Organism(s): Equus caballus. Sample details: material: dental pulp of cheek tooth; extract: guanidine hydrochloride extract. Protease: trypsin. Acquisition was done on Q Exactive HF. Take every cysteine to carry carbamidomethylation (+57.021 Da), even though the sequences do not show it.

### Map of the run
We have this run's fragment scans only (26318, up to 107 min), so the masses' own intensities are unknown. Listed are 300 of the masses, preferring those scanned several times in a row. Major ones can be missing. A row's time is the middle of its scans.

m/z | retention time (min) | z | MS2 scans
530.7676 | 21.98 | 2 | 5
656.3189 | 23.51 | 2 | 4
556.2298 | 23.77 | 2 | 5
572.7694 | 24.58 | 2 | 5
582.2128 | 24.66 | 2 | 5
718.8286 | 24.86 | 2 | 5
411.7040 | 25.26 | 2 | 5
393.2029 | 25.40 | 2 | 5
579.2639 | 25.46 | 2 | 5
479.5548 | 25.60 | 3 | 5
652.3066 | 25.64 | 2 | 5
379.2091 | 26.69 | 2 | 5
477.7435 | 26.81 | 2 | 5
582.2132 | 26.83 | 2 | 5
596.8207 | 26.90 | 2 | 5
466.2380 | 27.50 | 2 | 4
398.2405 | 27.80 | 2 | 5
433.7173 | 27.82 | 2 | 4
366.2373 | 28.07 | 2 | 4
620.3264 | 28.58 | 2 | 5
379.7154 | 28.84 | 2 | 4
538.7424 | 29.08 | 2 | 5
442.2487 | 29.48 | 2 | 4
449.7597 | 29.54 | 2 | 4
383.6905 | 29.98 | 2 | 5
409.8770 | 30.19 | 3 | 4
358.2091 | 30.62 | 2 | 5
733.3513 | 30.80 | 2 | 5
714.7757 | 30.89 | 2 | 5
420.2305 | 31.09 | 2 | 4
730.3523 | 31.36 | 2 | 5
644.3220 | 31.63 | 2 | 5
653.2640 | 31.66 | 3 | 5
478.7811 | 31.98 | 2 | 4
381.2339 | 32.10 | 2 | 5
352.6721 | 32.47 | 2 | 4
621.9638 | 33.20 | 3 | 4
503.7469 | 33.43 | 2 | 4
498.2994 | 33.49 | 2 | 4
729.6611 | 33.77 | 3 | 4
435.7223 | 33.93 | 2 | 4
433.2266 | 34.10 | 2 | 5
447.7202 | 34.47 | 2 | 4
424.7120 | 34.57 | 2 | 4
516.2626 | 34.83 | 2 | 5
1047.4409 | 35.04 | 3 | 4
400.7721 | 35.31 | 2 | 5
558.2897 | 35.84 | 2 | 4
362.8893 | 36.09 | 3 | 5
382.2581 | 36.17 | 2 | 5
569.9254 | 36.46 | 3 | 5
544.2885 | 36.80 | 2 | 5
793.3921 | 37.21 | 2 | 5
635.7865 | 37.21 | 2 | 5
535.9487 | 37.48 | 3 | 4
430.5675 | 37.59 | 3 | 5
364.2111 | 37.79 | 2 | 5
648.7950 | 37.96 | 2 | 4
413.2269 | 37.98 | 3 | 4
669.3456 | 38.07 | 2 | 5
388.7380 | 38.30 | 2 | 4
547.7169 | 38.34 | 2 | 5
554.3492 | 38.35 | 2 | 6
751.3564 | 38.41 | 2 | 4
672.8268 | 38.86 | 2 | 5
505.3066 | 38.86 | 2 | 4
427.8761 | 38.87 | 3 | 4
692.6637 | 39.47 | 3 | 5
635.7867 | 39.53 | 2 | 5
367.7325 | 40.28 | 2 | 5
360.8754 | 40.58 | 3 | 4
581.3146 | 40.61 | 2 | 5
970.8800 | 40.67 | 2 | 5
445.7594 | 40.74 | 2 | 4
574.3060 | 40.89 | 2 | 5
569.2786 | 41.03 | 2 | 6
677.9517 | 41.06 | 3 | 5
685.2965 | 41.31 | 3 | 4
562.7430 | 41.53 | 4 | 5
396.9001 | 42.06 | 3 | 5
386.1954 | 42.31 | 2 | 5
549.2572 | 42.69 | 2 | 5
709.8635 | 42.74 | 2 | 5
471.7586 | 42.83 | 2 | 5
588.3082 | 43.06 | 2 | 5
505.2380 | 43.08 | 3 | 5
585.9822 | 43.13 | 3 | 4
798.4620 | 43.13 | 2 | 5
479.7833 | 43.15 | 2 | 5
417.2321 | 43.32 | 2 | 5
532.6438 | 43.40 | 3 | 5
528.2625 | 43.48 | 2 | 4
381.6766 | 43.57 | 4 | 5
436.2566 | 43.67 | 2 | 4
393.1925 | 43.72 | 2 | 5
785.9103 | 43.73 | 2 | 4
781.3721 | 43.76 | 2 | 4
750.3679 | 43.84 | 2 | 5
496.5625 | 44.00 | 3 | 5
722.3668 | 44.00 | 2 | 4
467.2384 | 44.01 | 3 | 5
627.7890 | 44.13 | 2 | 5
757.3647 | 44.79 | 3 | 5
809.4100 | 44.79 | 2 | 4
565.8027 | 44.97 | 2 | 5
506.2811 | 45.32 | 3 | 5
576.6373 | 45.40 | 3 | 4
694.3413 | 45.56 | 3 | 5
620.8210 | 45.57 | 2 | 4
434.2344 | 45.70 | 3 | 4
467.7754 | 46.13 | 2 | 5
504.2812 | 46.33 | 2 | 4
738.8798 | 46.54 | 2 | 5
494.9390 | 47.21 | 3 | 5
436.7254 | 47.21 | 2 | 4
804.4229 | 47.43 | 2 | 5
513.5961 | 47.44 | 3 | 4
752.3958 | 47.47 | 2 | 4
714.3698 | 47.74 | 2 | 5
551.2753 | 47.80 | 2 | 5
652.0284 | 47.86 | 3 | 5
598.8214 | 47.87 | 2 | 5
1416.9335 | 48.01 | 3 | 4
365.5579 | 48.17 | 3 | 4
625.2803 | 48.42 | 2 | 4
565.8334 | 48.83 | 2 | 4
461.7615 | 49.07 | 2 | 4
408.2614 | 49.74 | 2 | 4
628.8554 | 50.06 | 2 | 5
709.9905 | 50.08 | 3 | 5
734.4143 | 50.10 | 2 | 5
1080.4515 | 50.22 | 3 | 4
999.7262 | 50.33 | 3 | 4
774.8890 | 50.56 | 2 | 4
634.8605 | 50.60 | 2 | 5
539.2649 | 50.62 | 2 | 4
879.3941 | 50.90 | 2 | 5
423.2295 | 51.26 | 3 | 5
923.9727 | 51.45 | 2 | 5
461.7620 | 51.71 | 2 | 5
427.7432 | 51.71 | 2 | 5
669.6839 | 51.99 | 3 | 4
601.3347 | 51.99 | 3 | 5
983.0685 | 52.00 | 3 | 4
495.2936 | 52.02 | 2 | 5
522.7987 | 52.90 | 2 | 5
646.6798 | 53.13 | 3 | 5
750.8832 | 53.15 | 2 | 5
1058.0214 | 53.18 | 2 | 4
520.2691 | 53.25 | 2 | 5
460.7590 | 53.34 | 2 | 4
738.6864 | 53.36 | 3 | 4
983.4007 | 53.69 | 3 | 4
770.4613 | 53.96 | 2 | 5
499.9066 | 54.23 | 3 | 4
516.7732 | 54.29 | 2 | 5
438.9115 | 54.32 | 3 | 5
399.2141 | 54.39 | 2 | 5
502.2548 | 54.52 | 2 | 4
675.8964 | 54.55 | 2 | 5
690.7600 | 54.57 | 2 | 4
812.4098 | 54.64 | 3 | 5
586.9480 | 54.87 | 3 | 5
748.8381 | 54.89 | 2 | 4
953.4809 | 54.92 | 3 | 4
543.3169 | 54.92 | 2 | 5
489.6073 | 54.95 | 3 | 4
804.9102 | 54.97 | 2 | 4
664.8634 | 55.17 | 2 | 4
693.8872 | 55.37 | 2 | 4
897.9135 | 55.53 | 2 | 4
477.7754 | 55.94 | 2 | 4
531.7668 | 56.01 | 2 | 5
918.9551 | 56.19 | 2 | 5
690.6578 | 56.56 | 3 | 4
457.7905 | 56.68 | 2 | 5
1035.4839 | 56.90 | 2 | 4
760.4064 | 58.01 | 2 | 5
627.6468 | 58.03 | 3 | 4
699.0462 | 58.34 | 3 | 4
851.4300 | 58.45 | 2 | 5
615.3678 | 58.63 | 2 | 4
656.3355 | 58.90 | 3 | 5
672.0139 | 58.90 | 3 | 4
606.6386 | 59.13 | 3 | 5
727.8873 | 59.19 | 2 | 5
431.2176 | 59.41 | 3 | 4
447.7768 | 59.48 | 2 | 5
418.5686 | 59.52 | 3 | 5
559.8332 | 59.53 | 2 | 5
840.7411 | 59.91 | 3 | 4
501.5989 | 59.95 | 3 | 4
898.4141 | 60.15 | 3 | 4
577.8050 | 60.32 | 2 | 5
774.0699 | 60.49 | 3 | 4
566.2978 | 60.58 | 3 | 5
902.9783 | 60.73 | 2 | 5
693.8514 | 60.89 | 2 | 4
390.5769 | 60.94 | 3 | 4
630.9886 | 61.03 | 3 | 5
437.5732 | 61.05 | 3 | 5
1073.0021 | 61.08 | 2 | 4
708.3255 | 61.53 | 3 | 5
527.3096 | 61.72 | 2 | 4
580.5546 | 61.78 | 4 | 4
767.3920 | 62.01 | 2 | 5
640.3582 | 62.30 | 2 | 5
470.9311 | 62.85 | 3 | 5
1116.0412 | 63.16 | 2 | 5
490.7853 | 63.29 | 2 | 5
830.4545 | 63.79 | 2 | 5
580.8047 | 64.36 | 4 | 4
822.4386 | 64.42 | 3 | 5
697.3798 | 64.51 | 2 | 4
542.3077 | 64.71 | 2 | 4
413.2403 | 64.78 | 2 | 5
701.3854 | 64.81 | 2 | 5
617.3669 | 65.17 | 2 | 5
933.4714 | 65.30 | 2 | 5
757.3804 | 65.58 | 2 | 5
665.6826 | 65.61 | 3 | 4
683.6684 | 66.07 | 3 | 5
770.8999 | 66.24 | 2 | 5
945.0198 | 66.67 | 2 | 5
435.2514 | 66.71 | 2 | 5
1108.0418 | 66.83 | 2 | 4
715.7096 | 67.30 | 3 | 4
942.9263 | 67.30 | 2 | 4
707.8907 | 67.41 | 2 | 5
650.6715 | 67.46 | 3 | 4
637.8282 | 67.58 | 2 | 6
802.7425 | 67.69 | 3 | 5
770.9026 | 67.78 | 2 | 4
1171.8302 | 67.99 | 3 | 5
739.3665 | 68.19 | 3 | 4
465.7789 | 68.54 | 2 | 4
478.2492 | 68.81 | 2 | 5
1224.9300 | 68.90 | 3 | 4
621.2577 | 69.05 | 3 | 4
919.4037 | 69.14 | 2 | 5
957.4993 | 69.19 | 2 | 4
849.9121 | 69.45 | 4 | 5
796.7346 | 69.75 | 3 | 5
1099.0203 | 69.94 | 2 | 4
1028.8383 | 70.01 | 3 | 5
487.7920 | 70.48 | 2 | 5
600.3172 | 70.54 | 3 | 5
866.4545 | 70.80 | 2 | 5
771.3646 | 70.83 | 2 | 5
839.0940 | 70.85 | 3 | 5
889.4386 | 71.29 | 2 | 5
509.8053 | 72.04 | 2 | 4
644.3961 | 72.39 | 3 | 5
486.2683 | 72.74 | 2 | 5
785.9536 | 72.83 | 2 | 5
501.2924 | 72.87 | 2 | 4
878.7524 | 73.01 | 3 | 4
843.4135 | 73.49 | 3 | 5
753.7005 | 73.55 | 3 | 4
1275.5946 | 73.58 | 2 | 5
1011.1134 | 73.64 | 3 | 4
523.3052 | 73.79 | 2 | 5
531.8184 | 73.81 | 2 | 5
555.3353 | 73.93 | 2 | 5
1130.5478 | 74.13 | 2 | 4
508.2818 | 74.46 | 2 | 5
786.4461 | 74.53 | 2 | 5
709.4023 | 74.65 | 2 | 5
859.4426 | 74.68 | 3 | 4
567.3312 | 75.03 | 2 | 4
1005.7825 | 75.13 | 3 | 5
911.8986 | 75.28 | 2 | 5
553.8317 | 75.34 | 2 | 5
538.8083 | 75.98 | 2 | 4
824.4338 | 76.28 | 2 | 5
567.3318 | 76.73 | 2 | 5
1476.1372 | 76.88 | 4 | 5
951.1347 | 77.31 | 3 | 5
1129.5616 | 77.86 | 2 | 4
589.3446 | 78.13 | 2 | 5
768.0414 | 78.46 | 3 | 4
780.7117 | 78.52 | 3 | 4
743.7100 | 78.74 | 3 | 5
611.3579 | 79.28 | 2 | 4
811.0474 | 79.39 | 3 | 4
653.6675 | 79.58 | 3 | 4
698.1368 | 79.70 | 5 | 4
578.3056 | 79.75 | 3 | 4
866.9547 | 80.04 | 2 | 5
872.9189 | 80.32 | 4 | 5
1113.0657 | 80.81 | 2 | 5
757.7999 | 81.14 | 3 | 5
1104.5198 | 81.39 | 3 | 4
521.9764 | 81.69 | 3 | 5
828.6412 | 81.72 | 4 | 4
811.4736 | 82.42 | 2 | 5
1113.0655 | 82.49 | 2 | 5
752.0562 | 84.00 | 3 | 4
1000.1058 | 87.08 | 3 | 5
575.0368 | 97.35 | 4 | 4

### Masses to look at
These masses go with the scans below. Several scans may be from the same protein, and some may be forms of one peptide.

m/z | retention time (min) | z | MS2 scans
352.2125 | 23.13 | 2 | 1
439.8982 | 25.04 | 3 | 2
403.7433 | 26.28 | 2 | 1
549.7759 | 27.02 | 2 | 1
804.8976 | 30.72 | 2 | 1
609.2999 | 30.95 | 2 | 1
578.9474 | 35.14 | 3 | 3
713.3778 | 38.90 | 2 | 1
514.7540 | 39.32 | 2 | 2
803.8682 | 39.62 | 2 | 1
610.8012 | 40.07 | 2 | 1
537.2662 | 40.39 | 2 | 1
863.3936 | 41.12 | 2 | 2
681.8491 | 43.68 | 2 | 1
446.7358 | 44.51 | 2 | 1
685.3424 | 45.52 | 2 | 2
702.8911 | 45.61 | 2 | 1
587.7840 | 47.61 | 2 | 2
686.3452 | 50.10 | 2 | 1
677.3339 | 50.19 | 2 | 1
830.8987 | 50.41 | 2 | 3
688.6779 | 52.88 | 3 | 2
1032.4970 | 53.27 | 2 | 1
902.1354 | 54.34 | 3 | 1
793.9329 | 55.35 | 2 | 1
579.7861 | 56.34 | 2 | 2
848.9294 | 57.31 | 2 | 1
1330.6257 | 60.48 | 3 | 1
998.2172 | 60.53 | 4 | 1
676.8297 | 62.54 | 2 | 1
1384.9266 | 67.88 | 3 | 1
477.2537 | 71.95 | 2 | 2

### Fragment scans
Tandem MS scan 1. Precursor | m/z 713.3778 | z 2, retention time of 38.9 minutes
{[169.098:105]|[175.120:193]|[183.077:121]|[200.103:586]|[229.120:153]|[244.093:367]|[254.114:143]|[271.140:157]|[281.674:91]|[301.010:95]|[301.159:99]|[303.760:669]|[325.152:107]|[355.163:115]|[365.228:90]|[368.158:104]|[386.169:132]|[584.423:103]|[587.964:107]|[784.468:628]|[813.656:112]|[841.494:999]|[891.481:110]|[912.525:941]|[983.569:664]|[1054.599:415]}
Putative peptide: GDAQAAAGPGGVSVLR
Probability: 90%
Peaks accounted for:
y1 175.120
internal AQ 200.103
b3 244.093
internal AQA 271.140
internal DAQA 386.169
y8 784.468
y9 841.494
y10 912.525
y11 983.569
y12 1054.599

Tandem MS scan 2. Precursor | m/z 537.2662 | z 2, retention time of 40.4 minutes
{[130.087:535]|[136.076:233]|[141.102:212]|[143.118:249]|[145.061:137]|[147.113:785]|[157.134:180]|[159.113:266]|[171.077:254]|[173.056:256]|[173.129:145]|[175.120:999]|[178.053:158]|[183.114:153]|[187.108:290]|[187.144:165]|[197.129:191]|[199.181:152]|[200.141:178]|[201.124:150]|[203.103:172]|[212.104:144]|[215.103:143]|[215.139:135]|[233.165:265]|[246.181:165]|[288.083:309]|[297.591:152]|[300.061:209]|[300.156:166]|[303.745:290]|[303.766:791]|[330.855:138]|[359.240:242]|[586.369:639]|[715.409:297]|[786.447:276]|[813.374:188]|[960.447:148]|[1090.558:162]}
Putative peptide: DGDAENLLAR
Probability: 99%
Peaks accounted for:
a2 145.061
b2 173.056
y1 175.120
b3 288.083
y3 359.240
y5 586.369
y6 715.409
y7 786.447

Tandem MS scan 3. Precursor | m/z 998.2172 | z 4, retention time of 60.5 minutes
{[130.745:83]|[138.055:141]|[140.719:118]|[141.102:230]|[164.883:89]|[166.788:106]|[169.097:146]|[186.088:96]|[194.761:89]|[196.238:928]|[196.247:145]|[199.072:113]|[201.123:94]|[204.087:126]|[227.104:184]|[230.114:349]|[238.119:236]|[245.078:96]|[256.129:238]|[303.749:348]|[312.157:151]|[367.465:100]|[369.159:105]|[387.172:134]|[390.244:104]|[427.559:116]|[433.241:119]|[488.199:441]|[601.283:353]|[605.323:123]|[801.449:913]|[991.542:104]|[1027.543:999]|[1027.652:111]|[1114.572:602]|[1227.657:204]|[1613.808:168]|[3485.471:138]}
Putative peptide: TQEEISEDSQLESLQDEGQSAAPASMISPEPVTATGQK isolated at M+1
Probability: 60%
Competing matches: TQEEISEDSQLESLQ[Deamidated]DEGQSAAPASMISPEPVTATGQK (10%); TQEEISEDSQ[Deamidated]LESLQDEGQSAAPASMISPEPVTATGQK (10%); TQEEISEDSQLESLQDEGQ[Deamidated]SAAPASMISPEPVTATGQK (10%)
Fragments explained for the leading candidate:
internal AP-CO 141.102
internal AP 169.097
internal GQ 186.088
internal IS 201.123
internal PE 227.104
b2 230.114
internal PAS-H2O 238.119
internal ED 245.078
internal PAS 256.129
internal PASM 387.172
y4 433.241
b4 488.199
b5 601.283
y6 605.323
y8 801.449
y10 1027.543
y11 1114.572
y12 1227.657
y16 1613.808

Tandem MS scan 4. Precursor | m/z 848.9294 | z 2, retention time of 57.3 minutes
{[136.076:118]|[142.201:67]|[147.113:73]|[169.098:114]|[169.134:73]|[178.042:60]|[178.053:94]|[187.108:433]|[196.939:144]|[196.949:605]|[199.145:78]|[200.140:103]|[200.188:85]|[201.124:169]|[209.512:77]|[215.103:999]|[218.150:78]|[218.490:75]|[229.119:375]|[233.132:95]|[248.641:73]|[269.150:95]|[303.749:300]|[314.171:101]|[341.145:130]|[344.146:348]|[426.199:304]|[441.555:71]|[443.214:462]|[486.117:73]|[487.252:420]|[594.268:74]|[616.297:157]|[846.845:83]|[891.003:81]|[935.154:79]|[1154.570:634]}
Putative peptide: no peptide assigned

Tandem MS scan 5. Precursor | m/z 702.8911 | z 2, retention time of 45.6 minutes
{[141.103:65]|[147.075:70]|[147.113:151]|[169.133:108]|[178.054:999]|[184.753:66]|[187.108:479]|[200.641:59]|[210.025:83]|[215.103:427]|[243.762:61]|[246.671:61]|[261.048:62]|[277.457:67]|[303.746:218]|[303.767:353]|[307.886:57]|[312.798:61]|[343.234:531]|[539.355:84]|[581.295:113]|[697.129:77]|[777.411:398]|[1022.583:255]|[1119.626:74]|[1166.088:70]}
Putative peptide: DVAPPSEVAPVPVK
Probability: 90%
Peaks accounted for:
y1 147.113
a2 187.108
b2 215.103
y3 343.234
y5 539.355
internal PPSEVA 581.295
y10 1022.583

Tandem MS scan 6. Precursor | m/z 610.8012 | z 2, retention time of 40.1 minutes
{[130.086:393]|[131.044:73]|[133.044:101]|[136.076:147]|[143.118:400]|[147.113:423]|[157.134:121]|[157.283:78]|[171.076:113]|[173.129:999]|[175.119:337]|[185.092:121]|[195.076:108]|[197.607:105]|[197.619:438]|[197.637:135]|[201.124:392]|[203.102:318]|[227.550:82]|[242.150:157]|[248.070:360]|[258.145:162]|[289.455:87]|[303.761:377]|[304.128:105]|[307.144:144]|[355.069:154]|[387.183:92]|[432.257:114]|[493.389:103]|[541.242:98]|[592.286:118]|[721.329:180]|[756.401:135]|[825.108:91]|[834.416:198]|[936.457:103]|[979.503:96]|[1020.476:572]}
Putative peptide: SLGELECSVAR
Probability: 99%
Peaks accounted for:
immonium C(cam) 133.044
a2 173.129
y1 175.119
b2 201.124
b3 258.145
b4 387.183
y4 432.257
y5 592.286
y6 721.329
y7 834.416
y9 1020.476

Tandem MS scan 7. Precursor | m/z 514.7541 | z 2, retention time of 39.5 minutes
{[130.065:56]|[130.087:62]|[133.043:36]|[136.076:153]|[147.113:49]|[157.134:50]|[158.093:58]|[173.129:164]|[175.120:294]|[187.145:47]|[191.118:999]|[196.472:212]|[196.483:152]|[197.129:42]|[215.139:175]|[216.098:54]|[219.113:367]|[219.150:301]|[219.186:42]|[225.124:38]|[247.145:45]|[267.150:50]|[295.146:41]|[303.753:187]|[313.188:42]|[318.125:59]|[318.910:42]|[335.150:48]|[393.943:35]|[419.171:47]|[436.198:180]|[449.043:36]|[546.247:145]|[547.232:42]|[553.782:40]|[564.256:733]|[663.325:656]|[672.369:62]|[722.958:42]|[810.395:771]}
Putative peptide: AFFVQTCR
Probability: 99%
Peaks accounted for:
immonium C(cam) 133.043
y1-NH3 158.093
y1 175.120
a2 191.118
b2 219.113
internal FV-CO 219.150
internal FV 247.145
internal FF-CO 267.150
internal FF 295.146
y2-NH3 318.125
y2 335.150
y3-NH3 419.171
y3 436.198
y4-H2O 546.247
y4-NH3 547.232
y4 564.256
y5 663.325
y6 810.395

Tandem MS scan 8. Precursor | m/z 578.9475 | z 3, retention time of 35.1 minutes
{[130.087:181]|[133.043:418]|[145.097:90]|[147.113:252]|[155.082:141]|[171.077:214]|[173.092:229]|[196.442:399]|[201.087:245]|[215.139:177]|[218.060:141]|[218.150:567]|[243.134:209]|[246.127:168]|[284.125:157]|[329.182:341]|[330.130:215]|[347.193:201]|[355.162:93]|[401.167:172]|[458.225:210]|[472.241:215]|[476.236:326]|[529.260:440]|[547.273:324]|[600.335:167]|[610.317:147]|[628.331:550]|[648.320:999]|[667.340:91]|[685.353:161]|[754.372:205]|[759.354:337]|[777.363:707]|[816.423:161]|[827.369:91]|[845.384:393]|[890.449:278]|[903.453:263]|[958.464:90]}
Putative peptide: KVEDGVGCLETAEEAK
Probability: 99%
Peaks accounted for:
y1-NH3 130.087
immonium C(cam) 133.043
internal TA-CO 145.097
y1 147.113
internal TA-H2O 155.082
internal TA 173.092
internal AE 201.087
internal LE-CO 215.139
internal GC 218.060
y2 218.150
internal LE 243.134
y3-H2O 329.182
internal AEE 330.130
y3 347.193
internal VEDG 401.167
y4-H2O 458.225
b4 472.241
y4 476.236
b5 529.260
y5 547.273
a6 600.335
b6-H2O 610.317
b6 628.331
y6 648.320
b7-H2O 667.340
b7 685.353
y7 777.363
b8-H2O 827.369
b8 845.384
y8 890.449
b9 958.464

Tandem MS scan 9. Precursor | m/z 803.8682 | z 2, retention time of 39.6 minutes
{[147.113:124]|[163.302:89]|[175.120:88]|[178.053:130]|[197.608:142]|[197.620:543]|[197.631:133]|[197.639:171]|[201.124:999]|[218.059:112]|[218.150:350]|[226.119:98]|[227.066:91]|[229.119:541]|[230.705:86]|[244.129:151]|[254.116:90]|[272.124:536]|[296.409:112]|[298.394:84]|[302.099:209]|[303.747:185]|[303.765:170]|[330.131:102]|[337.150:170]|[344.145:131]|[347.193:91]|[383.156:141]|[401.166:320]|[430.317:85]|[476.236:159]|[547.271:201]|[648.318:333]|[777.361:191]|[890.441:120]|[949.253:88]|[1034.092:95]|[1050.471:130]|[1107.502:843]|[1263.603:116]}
Relative to scan 8, this peptide measures about 128.10 Da lighter. Shared peaks include scan 8's y1, y2, y3, y4, y5, y6, y7 and y8. Moved by the same mass: that scan's b4 to 344.145 (b3 here), b5 to 401.166 (b4 here).
Putative peptide: VEDGVGCLETAEEAK
Probability: 99%
Peaks accounted for:
y1 147.113
a2 201.124
internal GC 218.059
y2 218.150
b2 229.119
internal DGV 272.124
internal EDG 302.099
internal AEE 330.131
b3 344.145
y3 347.193
b4-H2O 383.156
b4 401.166
y4 476.236
y5 547.271
y6 648.318
y7 777.361
y8 890.441
y9 1050.471
y10 1107.502
y12 1263.603

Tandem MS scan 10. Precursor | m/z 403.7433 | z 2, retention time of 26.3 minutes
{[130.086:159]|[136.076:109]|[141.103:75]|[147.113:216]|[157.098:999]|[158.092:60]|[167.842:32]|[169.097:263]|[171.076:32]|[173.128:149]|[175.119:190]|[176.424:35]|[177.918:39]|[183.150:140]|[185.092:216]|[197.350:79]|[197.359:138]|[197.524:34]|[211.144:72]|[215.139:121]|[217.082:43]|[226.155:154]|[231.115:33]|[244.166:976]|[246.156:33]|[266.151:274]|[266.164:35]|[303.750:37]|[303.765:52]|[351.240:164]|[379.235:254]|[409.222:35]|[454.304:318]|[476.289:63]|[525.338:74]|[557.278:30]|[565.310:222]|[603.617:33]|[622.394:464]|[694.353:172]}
Putative peptide: SPPAPLPK
Probability: 99%
Peaks accounted for:
y1-NH3 130.086
internal PA-CO 141.103
y1 147.113
a2 157.098
internal PA 169.097
internal PL-CO 183.150
b2 185.092
internal PL 211.144
y2-H2O 226.155
y2 244.166
internal PPA 266.151
internal PAPL 379.235
y4 454.304
internal PPAPL 476.289
y5 525.338
y6 622.394

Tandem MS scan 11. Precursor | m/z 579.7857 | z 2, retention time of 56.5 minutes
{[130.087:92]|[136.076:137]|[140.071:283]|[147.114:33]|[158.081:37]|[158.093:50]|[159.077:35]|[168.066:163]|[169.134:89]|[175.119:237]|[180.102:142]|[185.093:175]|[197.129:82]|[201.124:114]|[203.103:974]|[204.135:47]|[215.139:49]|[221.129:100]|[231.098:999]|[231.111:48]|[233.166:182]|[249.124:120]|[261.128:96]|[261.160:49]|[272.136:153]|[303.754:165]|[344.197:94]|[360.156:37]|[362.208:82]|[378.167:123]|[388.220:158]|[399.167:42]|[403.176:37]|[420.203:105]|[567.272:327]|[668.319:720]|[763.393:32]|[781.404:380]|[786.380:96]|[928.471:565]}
Putative peptide: TEFLTFMNR
Probability: 99%
Peaks accounted for:
y1-NH3 158.093
y1 175.119
internal LT-H2O 197.129
a2 203.103
internal LT 215.139
internal TF-CO 221.129
b2 231.098
internal TF-H2O 231.111
internal FL-CO 233.166
internal TF 249.124
internal FL 261.160
y2-NH3 272.136
internal FLT-H2O 344.197
b3-H2O 360.156
internal FLT 362.208
b3 378.167
y3-NH3 403.176
y3 420.203
y4 567.272
y5 668.319
y6-H2O 763.393
y6 781.404
y7 928.471

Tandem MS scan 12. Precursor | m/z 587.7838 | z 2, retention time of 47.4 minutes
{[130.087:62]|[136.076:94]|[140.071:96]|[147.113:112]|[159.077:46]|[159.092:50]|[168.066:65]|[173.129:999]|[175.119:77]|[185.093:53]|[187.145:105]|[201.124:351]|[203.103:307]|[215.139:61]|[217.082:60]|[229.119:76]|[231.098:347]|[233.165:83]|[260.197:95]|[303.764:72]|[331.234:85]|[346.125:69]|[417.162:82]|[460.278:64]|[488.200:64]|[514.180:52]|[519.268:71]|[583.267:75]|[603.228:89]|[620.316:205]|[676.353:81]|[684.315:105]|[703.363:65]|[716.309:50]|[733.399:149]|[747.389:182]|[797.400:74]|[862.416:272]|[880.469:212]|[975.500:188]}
Relative to scan 11, this peptide measures about 16.00 Da heavier. Recurring here: scan 11's b2 and y1. Moved by the same mass: scan 11's y4 to 583.267, y5 to 684.315, y6 to 797.400.
Putative peptide: TEFLTFM[Oxidation]NR
Probability: 99%
Peaks accounted for:
y1 175.119
a2 203.103
b2 231.098
y4-CH4SO 519.268
y4 583.267
y5-CH4SO 620.316
y5 684.315
y6-CH4SO 733.399
y6 797.400
y7-CH4SO 880.469
Probably mixed in: SLLDASEEAIK/2 at m/z 588.31, with y1 147.113, b2 201.124, y2 260.197, y3 331.234, y4 460.278, y6 676.353, y7 747.389, y8 862.416, y9 975.500

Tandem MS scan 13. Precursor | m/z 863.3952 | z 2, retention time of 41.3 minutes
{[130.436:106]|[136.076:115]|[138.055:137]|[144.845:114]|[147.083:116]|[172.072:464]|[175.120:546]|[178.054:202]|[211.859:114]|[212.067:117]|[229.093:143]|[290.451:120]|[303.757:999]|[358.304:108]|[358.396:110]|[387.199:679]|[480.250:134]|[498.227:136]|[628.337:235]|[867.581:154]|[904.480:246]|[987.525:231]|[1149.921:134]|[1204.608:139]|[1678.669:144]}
Putative peptide: NGGETSEM[Oxidation]YLIQPDR
Probability: 90%
Peaks accounted for:
immonium Y 136.076
b2 172.072
y1 175.120
b3-NH3 212.067
b3 229.093
y3 387.199
y4-NH3 498.227
y5 628.337
y7 904.480
y8-CH4SO 987.525

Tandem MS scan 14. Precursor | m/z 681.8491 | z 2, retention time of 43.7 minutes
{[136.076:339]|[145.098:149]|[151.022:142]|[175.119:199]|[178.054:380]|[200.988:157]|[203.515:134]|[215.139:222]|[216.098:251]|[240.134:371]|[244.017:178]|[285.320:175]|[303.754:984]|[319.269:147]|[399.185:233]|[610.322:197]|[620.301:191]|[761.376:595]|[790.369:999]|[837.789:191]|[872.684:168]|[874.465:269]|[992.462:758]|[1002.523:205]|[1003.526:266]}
Putative peptide: TSTAGAISELAEGR
Probability: 90%
Peaks accounted for:
y1 175.119
y7 761.376
y8 874.465
b11 1002.523

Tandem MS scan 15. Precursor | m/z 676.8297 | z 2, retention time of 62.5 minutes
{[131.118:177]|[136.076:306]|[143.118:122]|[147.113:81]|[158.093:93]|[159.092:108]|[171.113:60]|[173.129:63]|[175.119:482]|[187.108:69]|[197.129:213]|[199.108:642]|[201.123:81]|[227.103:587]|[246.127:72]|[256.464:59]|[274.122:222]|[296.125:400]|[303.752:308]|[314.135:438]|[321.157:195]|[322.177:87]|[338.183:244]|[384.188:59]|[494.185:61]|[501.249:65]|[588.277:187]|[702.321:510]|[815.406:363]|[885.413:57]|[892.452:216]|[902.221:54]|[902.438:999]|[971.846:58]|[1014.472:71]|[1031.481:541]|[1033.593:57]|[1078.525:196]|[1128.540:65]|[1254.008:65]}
Putative peptide: [Gln->pyro-Glu]-QLPESLNSYYR
Probability: 99%
Peaks accounted for:
immonium Y 136.076
y1-NH3 158.093
internal SL-CO 173.129
y1 175.119
a2 197.129
internal PE-CO 199.108
internal SL 201.123
internal PE 227.103
internal PES-H2O 296.125
internal PES 314.135
y2-NH3 321.157
b3 322.177
y2 338.183
y3 501.249
y4 588.277
y5 702.321
y6 815.406
y7-NH3 885.413
y7 902.438
y8 1031.481
y9 1128.540

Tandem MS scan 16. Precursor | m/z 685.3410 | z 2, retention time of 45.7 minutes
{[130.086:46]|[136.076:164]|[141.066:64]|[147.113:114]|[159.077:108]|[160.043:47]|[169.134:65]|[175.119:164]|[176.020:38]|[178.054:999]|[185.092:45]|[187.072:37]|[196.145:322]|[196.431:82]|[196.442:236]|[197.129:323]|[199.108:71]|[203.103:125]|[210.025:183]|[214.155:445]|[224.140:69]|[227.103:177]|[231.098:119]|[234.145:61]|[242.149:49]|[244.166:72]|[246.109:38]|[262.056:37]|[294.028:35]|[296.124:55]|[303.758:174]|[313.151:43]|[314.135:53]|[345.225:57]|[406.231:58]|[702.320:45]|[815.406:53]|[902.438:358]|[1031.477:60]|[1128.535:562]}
Compared with scan 15, this peptide measures about 17.02 Da heavier. Recurring here: scan 15's y1, y5, y6, y7, y8 and y9.
Putative peptide: QLPESLNSYYR
Probability: 99%
Peaks accounted for:
immonium Y 136.076
y1 175.119
a2 214.155
b2-H2O 224.140
b2 242.149
internal PES-H2O 296.124
internal PES 314.135
y5 702.320
y6 815.406
y7 902.438
y8 1031.477
y9 1128.535

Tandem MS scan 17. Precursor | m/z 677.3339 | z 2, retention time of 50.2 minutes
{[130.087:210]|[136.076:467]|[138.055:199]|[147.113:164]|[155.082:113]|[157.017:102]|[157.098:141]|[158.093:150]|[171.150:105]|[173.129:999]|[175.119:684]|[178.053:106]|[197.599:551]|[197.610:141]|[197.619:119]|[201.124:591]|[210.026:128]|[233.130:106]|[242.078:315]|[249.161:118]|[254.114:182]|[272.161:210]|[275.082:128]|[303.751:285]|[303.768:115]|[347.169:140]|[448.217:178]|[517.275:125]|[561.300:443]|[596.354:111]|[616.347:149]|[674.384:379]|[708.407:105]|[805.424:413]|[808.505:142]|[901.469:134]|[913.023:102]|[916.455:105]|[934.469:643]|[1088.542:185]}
Putative peptide: SLAM[Oxidation]EMILTGDR isolated at M+1
Probability: 99%
Peaks accounted for:
y1-NH3 158.093
a2 173.129
y1 175.119
b2 201.124
b3 272.161
y3 347.169
y4 448.217
y5 561.300
y6 674.384
y7 805.424
y8-H2O 916.455
y8 934.469
y10-CH4SO 1088.542

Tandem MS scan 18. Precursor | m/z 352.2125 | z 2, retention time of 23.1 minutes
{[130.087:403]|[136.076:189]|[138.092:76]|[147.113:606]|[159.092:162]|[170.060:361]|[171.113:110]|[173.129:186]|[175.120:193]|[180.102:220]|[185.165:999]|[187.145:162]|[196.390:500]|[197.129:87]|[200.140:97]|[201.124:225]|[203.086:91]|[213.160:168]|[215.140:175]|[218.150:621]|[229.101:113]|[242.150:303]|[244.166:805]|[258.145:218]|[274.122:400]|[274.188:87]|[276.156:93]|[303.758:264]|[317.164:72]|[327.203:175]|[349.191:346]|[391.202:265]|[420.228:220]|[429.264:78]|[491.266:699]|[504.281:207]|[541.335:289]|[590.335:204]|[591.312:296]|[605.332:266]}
Putative peptide: IVAAMAK
Probability: 99%
Peaks accounted for:
y1-NH3 130.087
y1 147.113
internal VA 171.113
a2 185.165
y2-H2O 200.140
y2-NH3 201.124
internal AM 203.086
b2 213.160
y2 218.150
internal VAA 242.150
internal AAM 274.122
y3 349.191
y4 420.228
y5 491.266
y6 590.335

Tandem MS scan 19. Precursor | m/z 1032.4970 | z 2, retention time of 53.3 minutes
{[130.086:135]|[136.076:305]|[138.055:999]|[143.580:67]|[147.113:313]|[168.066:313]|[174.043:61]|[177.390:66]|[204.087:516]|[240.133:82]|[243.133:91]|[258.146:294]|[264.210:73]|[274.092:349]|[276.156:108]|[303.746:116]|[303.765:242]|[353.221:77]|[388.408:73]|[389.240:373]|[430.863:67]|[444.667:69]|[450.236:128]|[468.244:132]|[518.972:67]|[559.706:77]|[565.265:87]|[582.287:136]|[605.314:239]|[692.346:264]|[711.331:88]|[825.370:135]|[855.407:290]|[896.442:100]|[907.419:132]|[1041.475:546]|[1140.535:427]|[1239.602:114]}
Putative peptide: [Gln->pyro-Glu]-QLKDNENVVGEYSSELEK
Probability: 99%
Peaks accounted for:
y1-NH3 130.086
immonium Y 136.076
y1 147.113
internal EL 243.133
y2-H2O 258.146
y2 276.156
b3 353.221
y3 389.240
b4-H2O 450.236
b4 468.244
b5-NH3 565.265
b5 582.287
y5 605.314
y6 692.346
b6 711.331
b7 825.370
y7 855.407
b8-NH3 907.419
y9 1041.475
y10 1140.535
y11 1239.602

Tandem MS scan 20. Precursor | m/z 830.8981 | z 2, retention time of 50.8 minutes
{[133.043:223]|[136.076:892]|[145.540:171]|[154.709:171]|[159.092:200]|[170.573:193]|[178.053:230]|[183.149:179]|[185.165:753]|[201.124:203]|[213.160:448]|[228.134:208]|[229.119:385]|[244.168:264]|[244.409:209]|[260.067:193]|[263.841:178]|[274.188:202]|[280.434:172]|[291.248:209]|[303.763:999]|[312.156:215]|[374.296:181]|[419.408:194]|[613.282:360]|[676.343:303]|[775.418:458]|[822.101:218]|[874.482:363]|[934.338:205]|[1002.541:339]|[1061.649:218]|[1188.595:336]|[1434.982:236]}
Putative peptide: LDEDGEQVVCLEVR
Probability: 99%
Peaks accounted for:
immonium C(cam) 133.043
a2 201.124
b2 229.119
y2 274.188
y5 676.343
y6 775.418
y7 874.482
y8 1002.541
y10 1188.595

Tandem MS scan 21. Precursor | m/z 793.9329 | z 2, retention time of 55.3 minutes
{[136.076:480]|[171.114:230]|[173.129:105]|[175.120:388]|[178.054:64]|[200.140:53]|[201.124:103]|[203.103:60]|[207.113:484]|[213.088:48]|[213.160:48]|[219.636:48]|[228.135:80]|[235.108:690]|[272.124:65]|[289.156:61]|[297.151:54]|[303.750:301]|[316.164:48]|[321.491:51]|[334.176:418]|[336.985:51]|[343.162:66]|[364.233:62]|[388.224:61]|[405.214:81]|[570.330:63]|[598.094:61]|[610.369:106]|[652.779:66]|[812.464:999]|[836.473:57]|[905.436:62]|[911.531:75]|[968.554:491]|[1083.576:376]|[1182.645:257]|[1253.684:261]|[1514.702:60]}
Putative peptide: AYVAVDGVPQGILER
Probability: 99%
Peaks accounted for:
immonium Y 136.076
internal VA 171.114
y1 175.120
a2 207.113
b2 235.108
internal VDG 272.124
b3-H2O 316.164
b3 334.176
internal AVDG 343.162
b4 405.214
y5-NH3 570.330
y7 812.464
y8 911.531
y9 968.554
y10 1083.576
y11 1182.645
y12 1253.684

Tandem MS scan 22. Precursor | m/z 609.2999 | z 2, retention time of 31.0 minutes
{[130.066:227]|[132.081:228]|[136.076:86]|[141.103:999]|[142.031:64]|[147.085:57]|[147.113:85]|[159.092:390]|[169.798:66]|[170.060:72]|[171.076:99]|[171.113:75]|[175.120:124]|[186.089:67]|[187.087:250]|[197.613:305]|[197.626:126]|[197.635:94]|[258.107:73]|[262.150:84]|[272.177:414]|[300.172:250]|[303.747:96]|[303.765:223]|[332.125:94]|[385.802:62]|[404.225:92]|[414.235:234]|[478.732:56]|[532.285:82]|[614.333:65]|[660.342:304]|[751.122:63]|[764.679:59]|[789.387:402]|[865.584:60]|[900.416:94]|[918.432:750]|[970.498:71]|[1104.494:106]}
Putative peptide: LWEEQQAASR
Probability: 99%
Peaks accounted for:
immonium W 159.092
y1 175.120
internal EQ 258.107
y2 262.150
a2 272.177
b2 300.172
y4 404.225
y5 532.285
y6 660.342
y7 789.387
y8-H2O 900.416
y8 918.432
y9 1104.494

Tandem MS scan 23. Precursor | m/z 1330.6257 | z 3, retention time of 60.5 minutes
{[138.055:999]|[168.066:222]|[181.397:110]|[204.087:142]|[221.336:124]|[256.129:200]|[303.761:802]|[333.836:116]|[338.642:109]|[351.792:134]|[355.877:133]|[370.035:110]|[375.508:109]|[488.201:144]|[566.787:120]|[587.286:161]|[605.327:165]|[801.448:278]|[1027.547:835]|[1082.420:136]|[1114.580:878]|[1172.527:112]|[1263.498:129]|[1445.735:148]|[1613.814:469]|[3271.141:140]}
Putative peptide: TQEEISEDSQLESLQDEGQSAAPASMISPEPVTATGQK isolated at M+1
Probability: 60%
Competing matches: another sequence or form (40%)
Peaks accounted for:
internal PAS 256.129
b4 488.201
internal PASMIS 587.286
y6 605.327
y8 801.448
y10 1027.547
y11 1114.580
y14 1445.735
y16 1613.814

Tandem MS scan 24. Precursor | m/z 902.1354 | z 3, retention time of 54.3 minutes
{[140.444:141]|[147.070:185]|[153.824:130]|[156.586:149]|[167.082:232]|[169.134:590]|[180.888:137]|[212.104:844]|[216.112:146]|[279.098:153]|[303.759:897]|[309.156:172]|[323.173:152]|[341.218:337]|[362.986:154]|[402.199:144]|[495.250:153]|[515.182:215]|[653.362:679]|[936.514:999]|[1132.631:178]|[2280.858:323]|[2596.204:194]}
Putative peptide: YDIPATAATATSPTPNPVPSVPTNPPK
Probability: 60%
Competing matches: another sequence or form (40%)
Peaks accounted for:
b2 279.098
internal PNP 309.156
y3 341.218
y6 653.362
y9 936.514
y11 1132.631

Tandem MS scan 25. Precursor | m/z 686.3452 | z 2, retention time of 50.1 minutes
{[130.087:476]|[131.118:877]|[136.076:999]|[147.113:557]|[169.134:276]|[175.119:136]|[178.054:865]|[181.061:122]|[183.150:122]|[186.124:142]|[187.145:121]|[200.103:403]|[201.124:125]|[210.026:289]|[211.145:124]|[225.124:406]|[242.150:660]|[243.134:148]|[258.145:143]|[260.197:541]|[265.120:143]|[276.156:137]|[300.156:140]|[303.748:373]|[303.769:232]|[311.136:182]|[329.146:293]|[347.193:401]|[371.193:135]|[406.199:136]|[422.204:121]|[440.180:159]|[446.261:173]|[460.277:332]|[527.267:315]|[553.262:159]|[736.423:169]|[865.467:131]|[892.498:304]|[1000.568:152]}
Putative peptide: SGTNFEYIIAEK
Probability: 99%
Peaks accounted for:
y1-NH3 130.087
immonium Y 136.076
y1 147.113
y2-H2O 258.145
y2 276.156
y3 347.193
internal EYI 406.199
internal FEY 440.180
y4 460.277
y6 736.423
y7 865.467

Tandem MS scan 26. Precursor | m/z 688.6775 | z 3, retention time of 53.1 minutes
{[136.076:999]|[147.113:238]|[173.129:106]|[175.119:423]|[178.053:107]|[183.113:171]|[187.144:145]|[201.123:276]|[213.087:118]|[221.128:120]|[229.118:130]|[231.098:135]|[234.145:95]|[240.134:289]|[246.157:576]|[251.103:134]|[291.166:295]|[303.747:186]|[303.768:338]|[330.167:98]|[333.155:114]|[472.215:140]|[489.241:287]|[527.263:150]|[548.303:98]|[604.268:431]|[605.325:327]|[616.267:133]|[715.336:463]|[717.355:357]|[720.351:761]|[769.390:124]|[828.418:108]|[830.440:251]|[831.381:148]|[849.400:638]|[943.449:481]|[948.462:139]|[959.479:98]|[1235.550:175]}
Putative peptide: EKGPDFLVTEVEN[Deamidated]GGSLGSK
Probability: 90%
Peaks accounted for:
y1 147.113
y2 234.145
b2-H2O 240.134
y3 291.166
internal VTE 330.167
y6 548.303
y7 605.325
y8 720.351
y15(2+) 769.390
y9-H2O 831.381
y9 849.400
y10 948.462
y19-NH3(2+) 959.479

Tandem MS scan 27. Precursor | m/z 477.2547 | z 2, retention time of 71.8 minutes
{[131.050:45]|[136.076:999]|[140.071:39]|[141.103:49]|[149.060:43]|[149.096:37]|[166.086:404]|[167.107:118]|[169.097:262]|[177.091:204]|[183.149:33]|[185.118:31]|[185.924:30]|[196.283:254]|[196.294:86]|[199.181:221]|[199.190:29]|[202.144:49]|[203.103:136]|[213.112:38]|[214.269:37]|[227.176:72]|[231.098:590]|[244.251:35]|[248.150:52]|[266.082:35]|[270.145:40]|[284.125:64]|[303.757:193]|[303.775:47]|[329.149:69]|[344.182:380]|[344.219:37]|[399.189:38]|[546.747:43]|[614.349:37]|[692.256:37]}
Putative peptide: TELIPAYF
Probability: 95%
Peaks accounted for:
immonium Y 136.076
internal PA-CO 141.103
y1 166.086
internal PA 169.097
internal LI-CO 199.181
a2 203.103
internal LI 227.176
b2 231.098
y2 329.149
b3 344.182

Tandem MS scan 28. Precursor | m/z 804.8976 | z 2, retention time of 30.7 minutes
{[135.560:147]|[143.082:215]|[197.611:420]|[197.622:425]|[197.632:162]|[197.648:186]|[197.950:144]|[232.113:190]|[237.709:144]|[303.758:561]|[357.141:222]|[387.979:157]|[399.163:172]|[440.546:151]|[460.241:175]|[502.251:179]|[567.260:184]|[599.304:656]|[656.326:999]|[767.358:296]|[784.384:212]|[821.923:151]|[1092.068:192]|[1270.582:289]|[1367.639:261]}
Putative peptide: AAVPSGDQVQGPPEEK
Probability: 90%
Peaks accounted for:
b2 143.082
internal PSGD 357.141
y4 502.251
y5 599.304
y6 656.326
y7-NH3 767.358
y7 784.384
y12 1270.582
y13 1367.639

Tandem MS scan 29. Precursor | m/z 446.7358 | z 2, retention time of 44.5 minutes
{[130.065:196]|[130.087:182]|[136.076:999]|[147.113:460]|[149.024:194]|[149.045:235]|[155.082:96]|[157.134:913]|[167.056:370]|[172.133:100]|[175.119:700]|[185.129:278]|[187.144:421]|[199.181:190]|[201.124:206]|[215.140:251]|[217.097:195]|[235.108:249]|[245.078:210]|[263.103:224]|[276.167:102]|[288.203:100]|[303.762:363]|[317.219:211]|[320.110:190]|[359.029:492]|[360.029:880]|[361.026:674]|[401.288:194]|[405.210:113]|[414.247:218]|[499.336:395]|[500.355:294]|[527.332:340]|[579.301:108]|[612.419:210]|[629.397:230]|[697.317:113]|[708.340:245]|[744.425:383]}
Putative peptide: ALEMMGLK
Probability: 95%
Peaks accounted for:
y1-NH3 130.087
y1 147.113
a2 157.134
b2 185.129
y3 317.219
y5 579.301
y6 708.340

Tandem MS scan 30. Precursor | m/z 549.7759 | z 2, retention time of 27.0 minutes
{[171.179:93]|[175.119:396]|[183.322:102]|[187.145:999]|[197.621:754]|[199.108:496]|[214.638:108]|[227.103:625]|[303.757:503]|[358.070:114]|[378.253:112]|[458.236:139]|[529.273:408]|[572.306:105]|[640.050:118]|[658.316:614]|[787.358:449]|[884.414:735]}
Putative peptide: TLPEEAGPER
Probability: 99%
Peaks accounted for:
y1 175.119
a2 187.145
internal PE-CO 199.108
internal PE 227.103
y4 458.236
y5 529.273
y6 658.316
y7 787.358
y8 884.414

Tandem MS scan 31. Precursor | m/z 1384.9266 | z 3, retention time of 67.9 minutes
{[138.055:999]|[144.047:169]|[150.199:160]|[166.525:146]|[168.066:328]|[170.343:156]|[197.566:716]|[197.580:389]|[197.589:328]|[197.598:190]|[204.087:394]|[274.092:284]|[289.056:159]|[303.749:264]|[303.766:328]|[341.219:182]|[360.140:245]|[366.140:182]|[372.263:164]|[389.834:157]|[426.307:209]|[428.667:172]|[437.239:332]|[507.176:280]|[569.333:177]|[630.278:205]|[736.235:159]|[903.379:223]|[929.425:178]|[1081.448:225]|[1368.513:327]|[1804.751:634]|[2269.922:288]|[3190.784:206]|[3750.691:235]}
Putative peptide: unassigned

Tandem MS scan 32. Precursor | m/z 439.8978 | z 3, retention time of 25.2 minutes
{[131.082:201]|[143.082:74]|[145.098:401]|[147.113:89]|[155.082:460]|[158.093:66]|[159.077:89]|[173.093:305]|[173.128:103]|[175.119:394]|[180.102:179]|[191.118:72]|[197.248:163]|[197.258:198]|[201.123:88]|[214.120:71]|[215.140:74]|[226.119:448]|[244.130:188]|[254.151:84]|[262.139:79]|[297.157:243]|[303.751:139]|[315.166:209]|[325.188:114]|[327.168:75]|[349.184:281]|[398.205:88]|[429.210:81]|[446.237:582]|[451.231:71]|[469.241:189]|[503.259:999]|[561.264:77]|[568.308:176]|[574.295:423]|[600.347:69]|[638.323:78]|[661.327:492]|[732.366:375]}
Putative peptide: ATAAATVASAGPSSR
Probability: 99%
Peaks accounted for:
internal AS-CO 131.082
internal AA 143.082
a2 145.098
b2-H2O 155.082
y1-NH3 158.093
internal AS 159.077
b2 173.093
internal TV-CO 173.128
y1 175.119
internal TV 201.123
internal AAA 214.120
b3-H2O 226.119
b3 244.130
b4-H2O 297.157
b4 315.166
y3 349.184
y4-NH3 429.210
y4 446.237
b6-H2O 469.241
y5 503.259
b7-H2O 568.308
y6 574.295
y7 661.327
y8 732.366

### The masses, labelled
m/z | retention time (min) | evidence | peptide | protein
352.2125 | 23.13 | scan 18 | IVAAMAK | ECHS1
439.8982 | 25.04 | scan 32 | ATAAATVASAGPSSR | MAP4
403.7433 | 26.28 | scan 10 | SPPAPLPK | MAP4
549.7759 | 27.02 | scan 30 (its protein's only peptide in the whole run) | TLPEEAGPER | VWA1 (rests on one peptide)
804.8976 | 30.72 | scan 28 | AAVPSGDQVQGPPEEK | AKAP12
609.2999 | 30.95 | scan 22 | LWEEQQAASR | PRKCSH
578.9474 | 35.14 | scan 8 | KVEDGVGCLETAEEAK | MYH9
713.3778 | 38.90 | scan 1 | GDAQAAAGPGGVSVLR | BTB domain-containing protein (A0A3Q2KYR8)
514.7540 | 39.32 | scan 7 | AFFVQTCR | HMGB1
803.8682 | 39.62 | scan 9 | VEDGVGCLETAEEAK | MYH9
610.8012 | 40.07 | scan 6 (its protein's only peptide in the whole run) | SLGELECSVAR | CGNL1 (rests on one peptide)
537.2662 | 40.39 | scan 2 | DGDAENLLAR | DKK3
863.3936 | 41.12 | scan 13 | NGGETSEM[Oxidation]YLIQPDR | FGB
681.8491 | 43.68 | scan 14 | TSTAGAISELAEGR | SPECC1
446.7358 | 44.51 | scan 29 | ALEMMGLK | MAP4
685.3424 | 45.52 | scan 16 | QLPESLNSYYR | Ceruloplasmin (F6PQ46)
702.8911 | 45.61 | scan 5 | DVAPPSEVAPVPVK | MAP4
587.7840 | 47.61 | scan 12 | TEFLTFM[Oxidation]NR | S100A11
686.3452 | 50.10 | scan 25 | SGTNFEYIIAEK | ECHS1
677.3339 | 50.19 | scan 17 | SLAM[Oxidation]EMILTGDR isolated at M+1 | ECHS1
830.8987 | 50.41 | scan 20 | LDEDGEQVVCLEVR | AKAP12
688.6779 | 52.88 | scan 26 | EKGPDFLVTEVEN[Deamidated]GGSLGSK | PKM
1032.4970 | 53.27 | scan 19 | [Gln->pyro-Glu]-QLKDNENVVGEYSSELEK | FGB
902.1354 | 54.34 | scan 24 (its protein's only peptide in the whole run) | YDIPATAATATSPTPNPVPSVPTNPPK (uncertain) | HCFC1, if the peptide is right (rests on one peptide)
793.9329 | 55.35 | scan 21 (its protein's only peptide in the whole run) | AYVAVDGVPQGILER | GLB1 (rests on one peptide)
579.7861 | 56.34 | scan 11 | TEFLTFMNR | S100A11
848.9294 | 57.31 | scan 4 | no label | -
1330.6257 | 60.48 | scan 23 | TQEEISEDSQLESLQDEGQSAAPASMISPEPVTATGQK isolated at M+1 (uncertain) | MAP4, if the peptide is right
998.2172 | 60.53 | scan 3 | TQEEISEDSQLESLQDEGQSAAPASMISPEPVTATGQK isolated at M+1 (uncertain) | MAP4
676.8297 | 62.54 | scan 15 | [Gln->pyro-Glu]-QLPESLNSYYR | Ceruloplasmin (F6PQ46)
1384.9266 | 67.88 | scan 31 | no label | -
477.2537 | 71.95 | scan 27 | TELIPAYF | QDPR

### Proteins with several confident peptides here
- Scans 3, 5, 10, 29 and 32: 5 peptides of Microtubule-associated protein (MAP4, A0A3Q2LJQ0). These scans cover residues 237-244, 525-538, 545-582 and 1879-1901 of its 2221 residues. Scan 23 may belong here too.
- Scans 8 and 9: 2 peptides of Myosin-9 (MYH9, F6X485). These scans cover residues 1393-1408 of its 1981 residues.
- Scans 13 and 19: 2 peptides of Fibrinogen beta chain (FGB, F6PH38). These scans cover residues 165-182 and 251-265 of its 495 residues.
- Scans 17, 18 and 25: 3 peptides of Enoyl-CoA hydratase, mitochondrial (ECHS1, A0A9L0TSX4). These scans cover residues 29-40, 186-197 and 235-241 of its 284 residues.
- Scans 20 and 28: 2 peptides of A-kinase anchoring protein 12 (AKAP12, A0A3Q2H659). These scans cover residues 367-382 and 1476-1489 of its 1742 residues.